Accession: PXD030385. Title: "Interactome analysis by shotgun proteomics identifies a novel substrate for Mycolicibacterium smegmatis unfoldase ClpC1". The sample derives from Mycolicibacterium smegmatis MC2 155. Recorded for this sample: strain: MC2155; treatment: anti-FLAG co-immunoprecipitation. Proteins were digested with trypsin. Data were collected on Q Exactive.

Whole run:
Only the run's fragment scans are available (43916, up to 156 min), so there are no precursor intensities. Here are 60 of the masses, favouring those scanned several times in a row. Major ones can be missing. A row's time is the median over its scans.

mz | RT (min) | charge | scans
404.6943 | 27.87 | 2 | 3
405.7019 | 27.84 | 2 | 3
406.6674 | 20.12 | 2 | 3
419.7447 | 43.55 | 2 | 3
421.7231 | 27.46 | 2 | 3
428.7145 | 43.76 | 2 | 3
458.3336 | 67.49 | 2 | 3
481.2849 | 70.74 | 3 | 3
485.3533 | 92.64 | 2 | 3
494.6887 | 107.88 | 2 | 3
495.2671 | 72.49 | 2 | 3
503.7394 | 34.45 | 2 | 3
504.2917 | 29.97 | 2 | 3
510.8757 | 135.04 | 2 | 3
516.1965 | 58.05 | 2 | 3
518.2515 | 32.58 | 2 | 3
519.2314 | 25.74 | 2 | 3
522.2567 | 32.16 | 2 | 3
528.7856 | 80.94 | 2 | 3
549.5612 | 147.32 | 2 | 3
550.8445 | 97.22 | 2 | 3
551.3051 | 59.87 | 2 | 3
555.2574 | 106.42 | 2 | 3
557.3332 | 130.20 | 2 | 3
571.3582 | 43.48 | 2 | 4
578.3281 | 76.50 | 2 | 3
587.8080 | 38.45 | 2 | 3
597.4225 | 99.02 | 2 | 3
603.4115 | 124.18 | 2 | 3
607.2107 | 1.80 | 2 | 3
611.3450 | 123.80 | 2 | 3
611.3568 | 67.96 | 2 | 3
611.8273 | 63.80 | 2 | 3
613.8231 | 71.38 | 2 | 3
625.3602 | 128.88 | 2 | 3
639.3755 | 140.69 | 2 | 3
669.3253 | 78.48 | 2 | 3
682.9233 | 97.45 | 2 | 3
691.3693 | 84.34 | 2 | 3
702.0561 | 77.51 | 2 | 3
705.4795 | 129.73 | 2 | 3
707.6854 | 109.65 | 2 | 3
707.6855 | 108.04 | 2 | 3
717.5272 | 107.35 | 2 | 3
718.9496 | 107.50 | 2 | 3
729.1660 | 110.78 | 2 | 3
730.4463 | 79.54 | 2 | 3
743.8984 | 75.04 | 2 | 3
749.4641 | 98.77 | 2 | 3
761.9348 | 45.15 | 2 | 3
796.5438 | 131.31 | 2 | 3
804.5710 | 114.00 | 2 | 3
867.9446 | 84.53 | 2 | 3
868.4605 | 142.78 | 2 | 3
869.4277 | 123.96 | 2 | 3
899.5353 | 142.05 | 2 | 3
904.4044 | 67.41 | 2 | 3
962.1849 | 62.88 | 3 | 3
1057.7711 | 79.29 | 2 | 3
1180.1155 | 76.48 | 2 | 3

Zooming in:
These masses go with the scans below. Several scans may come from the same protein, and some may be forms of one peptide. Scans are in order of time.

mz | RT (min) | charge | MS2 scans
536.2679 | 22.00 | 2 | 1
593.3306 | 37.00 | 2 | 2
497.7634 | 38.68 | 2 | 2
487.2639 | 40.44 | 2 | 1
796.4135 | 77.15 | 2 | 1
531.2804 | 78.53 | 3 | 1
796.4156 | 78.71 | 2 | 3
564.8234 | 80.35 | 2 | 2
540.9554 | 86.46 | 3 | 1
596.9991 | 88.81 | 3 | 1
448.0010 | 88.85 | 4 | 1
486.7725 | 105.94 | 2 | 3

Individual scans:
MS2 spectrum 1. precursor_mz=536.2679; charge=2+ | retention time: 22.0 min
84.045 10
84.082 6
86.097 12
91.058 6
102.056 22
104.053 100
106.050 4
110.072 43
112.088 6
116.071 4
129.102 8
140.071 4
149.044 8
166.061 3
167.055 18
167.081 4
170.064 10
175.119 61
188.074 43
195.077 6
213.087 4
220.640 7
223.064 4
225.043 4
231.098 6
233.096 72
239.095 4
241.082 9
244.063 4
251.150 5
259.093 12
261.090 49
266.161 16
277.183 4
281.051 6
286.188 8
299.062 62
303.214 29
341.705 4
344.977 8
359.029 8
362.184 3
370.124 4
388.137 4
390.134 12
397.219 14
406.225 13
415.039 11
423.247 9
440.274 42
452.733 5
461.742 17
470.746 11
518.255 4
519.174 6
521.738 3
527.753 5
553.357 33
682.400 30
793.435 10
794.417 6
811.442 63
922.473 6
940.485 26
Peptide candidates:
1) MEEELHKR | 0.99
Protein: ATP-dependent Clp protease ATP-binding subunit ClpC1 (clpC1, A0R574)
Identified fragments: 84.05 (imm. E-H2O); 84.08 (imm. K-NH3); 86.10 (imm. L/I); 102.06 (imm. E); 104.05 (imm. M); 110.07 (imm. H); 112.09 (imm. R-NH3); 175.12 (y1); 231.10 (EE-CO internal); 233.10 (a2); 241.08 (EE-H2O internal); 251.15 (LH internal); 259.09 (EE internal); 261.09 (b2); 266.16 (HK internal); 277.18 (y4++); 286.19 (y2-NH3); 303.21 (y2); 341.71 (y5++); 370.12 (EEE-H2O internal); 388.14 (EEE internal); 390.13 (b3); 397.22 (y6-H2O++); 406.23 (y6++); 423.25 (y3-NH3); 440.27 (y3); 461.74 (y7-H2O++); 470.75 (y7++); 519.17 (b4); 527.75 (p-NH3++); 553.36 (y4); 682.40 (y5); 793.44 (y6-H2O); 794.42 (y6-NH3); 811.44 (y6); 922.47 (y7-H2O); 940.49 (y7)

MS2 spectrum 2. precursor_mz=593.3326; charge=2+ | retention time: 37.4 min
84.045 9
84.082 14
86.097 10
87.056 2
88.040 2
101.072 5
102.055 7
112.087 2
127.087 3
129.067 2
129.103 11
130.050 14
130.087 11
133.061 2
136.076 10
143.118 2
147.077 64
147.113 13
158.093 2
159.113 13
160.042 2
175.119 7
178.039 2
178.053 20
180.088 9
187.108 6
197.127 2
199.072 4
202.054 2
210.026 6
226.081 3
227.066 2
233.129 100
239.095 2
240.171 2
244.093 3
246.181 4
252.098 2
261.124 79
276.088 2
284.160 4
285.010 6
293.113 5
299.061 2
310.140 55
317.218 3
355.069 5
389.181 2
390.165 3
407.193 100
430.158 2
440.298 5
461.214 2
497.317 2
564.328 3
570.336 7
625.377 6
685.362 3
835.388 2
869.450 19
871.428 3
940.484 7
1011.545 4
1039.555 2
Peptide candidates:
1) [+57.0215]-RIIGQEDAVK | 0.25
2) none of these | 0.75
Protein: ATP-dependent Clp protease ATP-binding subunit ClpC1 (clpC1, A0R574), if the peptide is right
Identified fragments: 84.05 (imm. E-H2O); 84.08 (imm. K-NH3); 86.10 (imm. L/I); 88.04 (imm. D); 101.07 (imm. Q); 102.06 (imm. E); 112.09 (imm. R-NH3); 129.10 (y1-H2O); 130.09 (y1-NH3); 147.11 (y1); 246.18 (y2); 317.22 (y3); 440.30 (b3); 497.32 (b4); 625.38 (b5); 869.45 (b7); 940.48 (b8); 1039.56 (b9)

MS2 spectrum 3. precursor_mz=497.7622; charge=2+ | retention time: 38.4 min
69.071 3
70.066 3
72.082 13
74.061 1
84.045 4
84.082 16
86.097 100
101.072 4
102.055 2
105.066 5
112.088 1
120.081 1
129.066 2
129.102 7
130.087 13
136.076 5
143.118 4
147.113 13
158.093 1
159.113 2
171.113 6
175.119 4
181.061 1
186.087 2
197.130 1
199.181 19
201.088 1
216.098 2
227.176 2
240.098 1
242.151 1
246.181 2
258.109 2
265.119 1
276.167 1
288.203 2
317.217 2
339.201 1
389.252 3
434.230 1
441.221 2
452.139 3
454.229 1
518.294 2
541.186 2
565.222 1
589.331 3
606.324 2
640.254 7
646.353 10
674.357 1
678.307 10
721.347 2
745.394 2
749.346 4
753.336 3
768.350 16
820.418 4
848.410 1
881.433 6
Peptide candidates:
1) IIGQEDAVK and a sodium ion in place of a proton (+21.982 Da), position not fixed by the fragments | 0.90
Protein: ATP-dependent Clp protease ATP-binding subunit ClpC1 (clpC1, A0R574)
Identified fragments: 72.08 (imm. V); 84.05 (imm. Q-NH3); 84.08 (imm. K-NH3); 86.10 (imm. L/I); 101.07 (imm. Q); 129.10 (y1-H2O); 130.09 (y1-NH3); 143.12 (IG-CO internal); 147.11 (y1); 158.09 (GQ-CO internal); 171.11 (IG internal); 186.09 (GQ internal); 199.18 (a2); 227.18 (b2); 246.18 (y2); 317.22 (y3); 441.22 (y8++); 452.14 (GQE[+21.9819]D internal); 678.31 (b6); 721.35 (a7); 749.35 (b7); 768.35 (y7); 820.42 (a8); 848.41 (b8); 881.43 (y8)

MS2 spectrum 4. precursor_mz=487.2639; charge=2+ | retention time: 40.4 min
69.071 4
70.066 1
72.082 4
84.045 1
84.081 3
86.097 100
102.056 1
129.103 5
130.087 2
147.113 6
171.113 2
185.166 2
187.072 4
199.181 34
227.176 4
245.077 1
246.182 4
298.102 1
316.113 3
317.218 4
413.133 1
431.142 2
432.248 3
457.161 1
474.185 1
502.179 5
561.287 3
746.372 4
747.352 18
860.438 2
Compared with scan 3, this peptide measures about 21.00 Da lighter. Recurring here: scan 3's b2, y1, y2 and y3. Moved by the same mass: that scan's y7 to 747.35, y8 to 860.44.
Peptide candidates:
1) IIGQ[+0.9840]EDAVK | 0.95
Protein: ATP-dependent Clp protease ATP-binding subunit ClpC1 (clpC1, A0R574)
Identified fragments: 72.08 (imm. V); 84.05 (imm. E-H2O); 84.08 (imm. K-NH3); 86.10 (imm. L/I); 102.06 (imm. E); 129.10 (y1-H2O); 130.09 (y1-NH3); 147.11 (y1); 171.11 (IG internal); 187.07 (GQ[+0.9840] internal); 199.18 (a2); 227.18 (b2); 245.08 (ED internal); 246.18 (y2); 298.10 (GQ[+0.9840]E-H2O internal); 316.11 (GQ[+0.9840]E internal); 317.22 (y3); 431.14 (GQ[+0.9840]ED internal); 432.25 (y4); 561.29 (y5); 747.35 (y7); 860.44 (y8)

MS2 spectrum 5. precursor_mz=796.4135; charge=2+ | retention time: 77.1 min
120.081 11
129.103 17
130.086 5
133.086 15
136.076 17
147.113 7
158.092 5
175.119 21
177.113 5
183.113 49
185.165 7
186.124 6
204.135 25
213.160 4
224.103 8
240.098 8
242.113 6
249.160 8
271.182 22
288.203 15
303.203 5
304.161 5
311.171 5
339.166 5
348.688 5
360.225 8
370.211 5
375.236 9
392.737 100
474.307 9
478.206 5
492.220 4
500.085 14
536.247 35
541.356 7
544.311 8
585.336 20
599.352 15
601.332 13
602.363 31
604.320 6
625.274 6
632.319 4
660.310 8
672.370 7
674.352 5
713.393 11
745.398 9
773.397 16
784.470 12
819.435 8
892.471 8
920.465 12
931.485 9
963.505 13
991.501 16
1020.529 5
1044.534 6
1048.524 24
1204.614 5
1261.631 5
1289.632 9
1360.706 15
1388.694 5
Peptide candidates:
1) [+27.9949]-RPSGSFIFAGPSGVGK | 0.60
2) none of these | 0.40
Protein: ATP-dependent Clp protease ATP-binding subunit ClpC1 (clpC1, A0R574), if the peptide is right
Identified fragments: 120.08 (imm. F); 129.10 (y1-H2O); 130.09 (y1-NH3); 147.11 (y1); 186.12 (y2-H2O); 204.14 (y2); 224.10 (PSG-H2O internal); 242.11 (PSG internal); 303.20 (y3); 360.23 (y4); 544.31 (y6); 601.33 (y7); 632.32 (a6); 660.31 (b6); 672.37 (y8); 745.40 (a7); 773.40 (b7); 819.44 (y9); 892.47 (a8); 920.47 (b8); 963.51 (a9); 991.50 (b9); 1020.53 (a10); 1048.52 (b10); 1261.63 (a13); 1289.63 (b13); 1360.71 (a14); 1388.69 (b14)

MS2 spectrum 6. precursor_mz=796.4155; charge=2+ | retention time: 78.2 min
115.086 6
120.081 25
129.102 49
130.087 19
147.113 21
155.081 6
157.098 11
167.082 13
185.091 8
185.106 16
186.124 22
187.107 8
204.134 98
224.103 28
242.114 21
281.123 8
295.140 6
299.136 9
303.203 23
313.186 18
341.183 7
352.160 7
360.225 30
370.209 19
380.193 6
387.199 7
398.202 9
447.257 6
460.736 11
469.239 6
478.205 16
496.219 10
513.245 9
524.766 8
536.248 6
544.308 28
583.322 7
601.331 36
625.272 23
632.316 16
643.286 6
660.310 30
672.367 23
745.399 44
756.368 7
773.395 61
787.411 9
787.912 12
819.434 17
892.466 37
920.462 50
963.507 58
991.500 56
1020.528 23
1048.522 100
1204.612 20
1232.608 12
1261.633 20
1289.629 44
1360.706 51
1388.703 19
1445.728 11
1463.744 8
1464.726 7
Peptide candidates:
1) [+27.9949]-RPSGSFIFAGPSGVGK | 0.85
2) none of these | 0.15
Protein: ATP-dependent Clp protease ATP-binding subunit ClpC1 (clpC1, A0R574)
Identified fragments: 120.08 (imm. F); 129.10 (y1-H2O); 130.09 (y1-NH3); 147.11 (y1); 155.08 (GP internal); 157.10 (GV internal); 167.08 (PS-H2O internal); 185.09 (PS internal); 185.11 (b1); 186.12 (y2-H2O); 187.11 (y2-NH3); 204.13 (y2); 224.10 (PSG-H2O internal); 242.11 (PSG internal); 299.14 (GPSG internal); 303.20 (y3); 341.18 (PSGV internal); 352.16 (b3-NH3); 360.23 (y4); 398.20 (PSGVG internal); 447.26 (y5); 460.74 (b8++); 496.22 (b5-NH3); 513.25 (b5); 524.77 (b10++); 544.31 (y6); 583.32 (y7-H2O); 601.33 (y7); 632.32 (a6); 643.29 (b6-NH3); 660.31 (b6); 672.37 (y8); 745.40 (a7); 756.37 (b7-NH3); 773.40 (b7); 787.41 (p-H2O++); 787.91 (p-H2O++ isotope); 819.43 (y9); 892.47 (a8); 920.46 (b8); 963.51 (a9); 991.50 (b9); 1020.53 (a10); 1048.52 (b10); 1204.61 (a12); 1232.61 (b12); 1261.63 (a13); 1289.63 (b13); 1360.71 (a14); 1388.70 (b14); 1445.73 (b15)

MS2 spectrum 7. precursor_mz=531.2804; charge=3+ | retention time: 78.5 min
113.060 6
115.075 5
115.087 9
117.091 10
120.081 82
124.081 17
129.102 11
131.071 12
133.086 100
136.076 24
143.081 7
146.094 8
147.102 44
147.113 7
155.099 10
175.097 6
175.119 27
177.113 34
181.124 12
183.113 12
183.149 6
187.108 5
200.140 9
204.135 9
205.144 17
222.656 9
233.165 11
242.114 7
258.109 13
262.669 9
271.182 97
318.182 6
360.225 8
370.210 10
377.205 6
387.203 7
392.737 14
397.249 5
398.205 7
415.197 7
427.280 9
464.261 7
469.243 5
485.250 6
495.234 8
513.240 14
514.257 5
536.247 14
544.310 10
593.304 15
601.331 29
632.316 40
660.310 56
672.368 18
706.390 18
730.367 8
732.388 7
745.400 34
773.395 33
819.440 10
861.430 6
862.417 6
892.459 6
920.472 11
Same neutral mass as scan 6, at another charge and at about the same time. Shared peaks include that scan's b8, y1, y2, y4, y6, y7, y8 and y9.
Peptide candidates:
1) [+27.9949]-RPSGSFIFAGPSGVGK | 0.75
2) none of these | 0.25
Protein: ATP-dependent Clp protease ATP-binding subunit ClpC1 (clpC1, A0R574), if the peptide is right
Identified fragments: 120.08 (imm. F); 129.10 (y1-H2O); 147.11 (y1); 187.11 (y2-NH3); 204.14 (y2); 242.11 (PSG internal); 360.23 (y4); 387.20 (b7++); 398.21 (PSGVG internal); 485.25 (a5); 495.23 (b5-H2O); 513.24 (b5); 544.31 (y6); 601.33 (y7); 632.32 (a6); 660.31 (b6); 672.37 (y8); 745.40 (a7); 773.40 (b7); 819.44 (y9); 920.47 (b8)

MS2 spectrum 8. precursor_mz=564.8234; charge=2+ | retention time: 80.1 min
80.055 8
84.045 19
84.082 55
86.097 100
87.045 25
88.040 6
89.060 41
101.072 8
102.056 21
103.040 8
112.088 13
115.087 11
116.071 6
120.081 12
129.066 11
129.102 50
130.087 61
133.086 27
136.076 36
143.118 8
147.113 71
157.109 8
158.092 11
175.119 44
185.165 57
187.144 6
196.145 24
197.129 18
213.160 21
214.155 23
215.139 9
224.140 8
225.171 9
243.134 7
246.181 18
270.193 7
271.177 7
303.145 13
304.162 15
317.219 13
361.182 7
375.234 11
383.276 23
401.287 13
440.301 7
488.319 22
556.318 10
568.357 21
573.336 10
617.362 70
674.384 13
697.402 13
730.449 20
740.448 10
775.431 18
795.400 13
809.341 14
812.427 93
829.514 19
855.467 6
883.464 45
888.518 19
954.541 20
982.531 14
Compared with scan 3, the neutral mass is about 134.12 Da heavier. Recurring here: scan 3's y1, y2 and y3. Moved by the same mass: scan 3's b6 to 812.43 (b7 here), b7 to 883.46 (b8 here), b8 to 982.53 (b9 here).
Peptide candidates:
1) RIIGQEDAVK | 0.99
Protein: ATP-dependent Clp protease ATP-binding subunit ClpC1 (clpC1, A0R574)
Identified fragments: 84.05 (imm. E-H2O); 84.08 (imm. K-NH3); 86.10 (imm. L/I); 88.04 (imm. D); 101.07 (imm. Q); 102.06 (imm. E); 112.09 (imm. R-NH3); 129.10 (y1-H2O); 130.09 (y1-NH3); 147.11 (y1); 246.18 (y2); 270.19 (b2); 317.22 (y3); 383.28 (b3); 440.30 (b4); 568.36 (b5); 697.40 (b6); 795.40 (b7-NH3); 812.43 (b7); 855.47 (a8); 883.46 (b8); 954.54 (a9); 982.53 (b9)

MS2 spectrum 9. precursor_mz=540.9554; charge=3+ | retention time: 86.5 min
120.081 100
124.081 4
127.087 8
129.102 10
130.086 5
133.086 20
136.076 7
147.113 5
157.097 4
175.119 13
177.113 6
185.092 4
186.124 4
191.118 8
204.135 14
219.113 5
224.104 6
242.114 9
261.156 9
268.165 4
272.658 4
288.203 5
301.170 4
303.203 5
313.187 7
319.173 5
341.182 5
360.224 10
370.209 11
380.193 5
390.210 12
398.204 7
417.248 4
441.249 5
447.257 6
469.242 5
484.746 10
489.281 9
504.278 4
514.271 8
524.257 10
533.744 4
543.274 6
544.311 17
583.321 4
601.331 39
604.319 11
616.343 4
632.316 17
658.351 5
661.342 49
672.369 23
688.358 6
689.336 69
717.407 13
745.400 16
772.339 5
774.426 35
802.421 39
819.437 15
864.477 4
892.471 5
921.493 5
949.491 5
Compared with scan 6, the neutral mass is about 29.03 Da heavier. Recurring here: that scan's y2, y3, y4, y5, y6, y7, y8 and y9. Shifted by that mass: scan 6's b6 to 689.34, b7 to 802.42, b8 to 949.49.
Peptide candidates:
1) [+57.0215]-RPSGSFIFAGPSGVGK | 0.60
2) none of these | 0.40
Protein: ATP-dependent Clp protease ATP-binding subunit ClpC1 (clpC1, A0R574), if the peptide is right
Identified fragments: 120.08 (imm. F); 129.10 (y1-H2O); 130.09 (y1-NH3); 147.11 (y1); 157.10 (GV internal); 185.09 (PS internal); 186.12 (y2-H2O); 191.12 (FA-CO internal); 204.14 (y2); 219.11 (FA internal); 224.10 (PSG-H2O internal); 242.11 (PSG internal); 272.66 (y6++); 301.17 (y7++); 303.20 (y3); 341.18 (PSGV internal); 360.22 (y4); 398.20 (PSGVG internal); 447.26 (y5); 524.26 (b5-H2O); 544.31 (y6); 583.32 (y7-H2O); 601.33 (y7); 661.34 (a6); 672.37 (y8); 689.34 (b6); 774.43 (a7); 802.42 (b7); 819.44 (y9); 921.49 (a8); 949.49 (b8)

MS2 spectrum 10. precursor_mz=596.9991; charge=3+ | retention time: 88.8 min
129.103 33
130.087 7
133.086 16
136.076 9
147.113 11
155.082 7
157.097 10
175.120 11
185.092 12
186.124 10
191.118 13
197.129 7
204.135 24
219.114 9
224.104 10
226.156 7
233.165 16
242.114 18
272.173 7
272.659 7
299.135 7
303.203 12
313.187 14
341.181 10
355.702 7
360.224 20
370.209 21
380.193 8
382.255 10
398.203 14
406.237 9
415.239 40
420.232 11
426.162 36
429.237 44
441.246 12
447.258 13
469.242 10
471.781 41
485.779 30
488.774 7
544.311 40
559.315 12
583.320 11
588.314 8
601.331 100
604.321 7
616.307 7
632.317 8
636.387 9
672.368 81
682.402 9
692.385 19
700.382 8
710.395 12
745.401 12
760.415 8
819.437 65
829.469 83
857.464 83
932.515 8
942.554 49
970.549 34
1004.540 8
Against scan 6, the neutral mass is about 197.16 Da heavier. Recurring here: scan 6's y2, y3, y4, y5, y6, y7, y8 and y9. Shifted by that mass, divided by the ion's charge: scan 6's b1 to 382.26 (b3 here), b5 to 710.40 (b7 here), b6 to 857.46 (b8 here), b7 to 970.55 (b9 here), b8++ to 559.32 (b10++ here).
Peptide candidates:
1) PKRPSGSFIFAGPSGVGK | 0.99
Protein: ATP-dependent Clp protease ATP-binding subunit ClpC1 (clpC1, A0R574)
Identified fragments: 129.10 (y1-H2O); 130.09 (y1-NH3); 147.11 (y1); 155.08 (GP internal); 157.10 (GV internal); 185.09 (PS internal); 186.12 (y2-H2O); 191.12 (FA-CO internal); 204.14 (y2); 219.11 (FA internal); 224.10 (PSG-H2O internal); 226.16 (b2); 242.11 (PSG internal); 272.66 (y6++); 299.14 (GPSG internal); 303.20 (y3); 341.18 (PSGV internal); 355.70 (b7++); 360.22 (y4); 382.26 (b3); 398.20 (PSGVG internal); 420.23 (b8-H2O++); 429.24 (b8++); 447.26 (y5); 485.78 (b9++); 544.31 (y6); 559.32 (b10++); 583.32 (y7-H2O); 601.33 (y7); 672.37 (y8); 682.40 (a7); 692.39 (b7-H2O); 710.40 (b7); 819.44 (y9); 829.47 (a8); 857.46 (b8); 932.52 (y10); 942.55 (a9); 970.55 (b9)

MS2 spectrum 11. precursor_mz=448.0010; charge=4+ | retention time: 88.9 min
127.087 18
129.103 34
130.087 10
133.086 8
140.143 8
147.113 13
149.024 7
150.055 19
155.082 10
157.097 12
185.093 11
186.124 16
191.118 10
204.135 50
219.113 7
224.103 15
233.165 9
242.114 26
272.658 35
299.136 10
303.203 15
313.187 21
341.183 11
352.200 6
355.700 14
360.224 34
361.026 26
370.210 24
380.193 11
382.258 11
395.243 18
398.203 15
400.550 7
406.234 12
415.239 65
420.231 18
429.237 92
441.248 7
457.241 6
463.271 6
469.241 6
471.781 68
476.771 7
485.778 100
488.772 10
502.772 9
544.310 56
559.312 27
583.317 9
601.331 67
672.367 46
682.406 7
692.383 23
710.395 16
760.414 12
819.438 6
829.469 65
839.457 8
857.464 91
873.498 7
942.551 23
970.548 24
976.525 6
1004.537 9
The same neutral mass as scan 10, at another charge and at about the same time. Recurring here: that scan's y2, y3, y4, y6, y6++, y7, y8 and y9.
Peptide candidates:
1) PKRPSGSFIFAGPSGVGK | 0.99
Protein: ATP-dependent Clp protease ATP-binding subunit ClpC1 (clpC1, A0R574)
Identified fragments: 127.09 (GP-CO internal); 129.10 (y1-H2O); 130.09 (y1-NH3); 147.11 (y1); 155.08 (GP internal); 157.10 (GV internal); 185.09 (PS internal); 186.12 (y2-H2O); 191.12 (FA-CO internal); 204.14 (y2); 219.11 (FA internal); 224.10 (PSG-H2O internal); 242.11 (PSG internal); 272.66 (y6++); 299.14 (GPSG internal); 303.20 (y3); 341.18 (PSGV internal); 355.70 (b7++); 360.22 (y4); 382.26 (b3); 398.20 (PSGVG internal); 420.23 (b8-H2O++); 429.24 (b8++); 476.77 (b9-H2O++); 485.78 (b9++); 544.31 (y6); 559.31 (b10++); 583.32 (y7-H2O); 601.33 (y7); 672.37 (y8); 692.38 (b7-H2O); 710.40 (b7); 819.44 (y9); 829.47 (a8); 839.46 (b8-H2O); 857.46 (b8); 942.55 (a9); 970.55 (b9)

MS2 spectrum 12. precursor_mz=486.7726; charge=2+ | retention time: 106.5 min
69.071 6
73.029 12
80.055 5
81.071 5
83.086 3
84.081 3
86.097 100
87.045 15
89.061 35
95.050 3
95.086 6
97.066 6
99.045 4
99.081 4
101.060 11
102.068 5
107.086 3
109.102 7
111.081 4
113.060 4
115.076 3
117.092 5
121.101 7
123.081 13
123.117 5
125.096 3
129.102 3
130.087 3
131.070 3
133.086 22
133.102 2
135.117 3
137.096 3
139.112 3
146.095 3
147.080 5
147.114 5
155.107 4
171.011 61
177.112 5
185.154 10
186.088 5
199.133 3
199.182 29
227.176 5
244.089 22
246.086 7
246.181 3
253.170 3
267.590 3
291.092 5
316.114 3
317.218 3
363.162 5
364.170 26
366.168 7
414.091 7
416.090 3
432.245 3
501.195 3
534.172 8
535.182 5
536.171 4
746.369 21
Relative to scan 4, the neutral mass is about 0.98 Da lighter. Shared peaks include scan 4's b2, y1, y2, y3 and y4. Moved by the same mass: scan 4's y7 to 746.37.
Peptide candidates:
1) IIGQEDAVK | 0.99
Protein: ATP-dependent Clp protease ATP-binding subunit ClpC1 (clpC1, A0R574)
Identified fragments: 84.08 (imm. K-NH3); 86.10 (imm. L/I); 129.10 (y1-H2O); 130.09 (y1-NH3); 147.11 (y1); 199.18 (a2); 227.18 (b2); 246.18 (y2); 316.11 (EDA internal); 317.22 (y3); 432.25 (y4); 746.37 (y7)

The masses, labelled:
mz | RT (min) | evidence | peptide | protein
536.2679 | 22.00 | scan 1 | MEEELHKR | clpC1
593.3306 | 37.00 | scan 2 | [+57.0215]-RIIGQEDAVK (only a guess) | clpC1, if the peptide is right
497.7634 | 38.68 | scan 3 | IIGQEDAVK, carrying a sodium ion in place of a proton (+21.982 Da) at an undetermined site | clpC1
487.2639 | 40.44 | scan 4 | IIGQ[+0.9840]EDAVK | clpC1
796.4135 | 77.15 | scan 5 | [+27.9949]-RPSGSFIFAGPSGVGK (uncertain) | clpC1, if the peptide is right
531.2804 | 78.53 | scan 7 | [+27.9949]-RPSGSFIFAGPSGVGK (uncertain) | clpC1, if the peptide is right
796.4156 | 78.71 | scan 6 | [+27.9949]-RPSGSFIFAGPSGVGK | clpC1
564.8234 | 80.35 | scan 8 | RIIGQEDAVK | clpC1
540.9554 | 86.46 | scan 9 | [+57.0215]-RPSGSFIFAGPSGVGK (uncertain) | clpC1, if the peptide is right
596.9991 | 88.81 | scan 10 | PKRPSGSFIFAGPSGVGK | clpC1
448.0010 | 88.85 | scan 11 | PKRPSGSFIFAGPSGVGK | clpC1
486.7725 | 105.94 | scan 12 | IIGQEDAVK | clpC1

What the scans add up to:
- Scans 1, 3, 4, 6, 8, 10, 11 and 12: 5 peptides of ATP-dependent Clp protease ATP-binding subunit ClpC1 (clpC1, A0R574). These scans cover residues 510-526 and 542-559 of its 848 residues. Scans 2, 5, 7 and 9 may belong here too.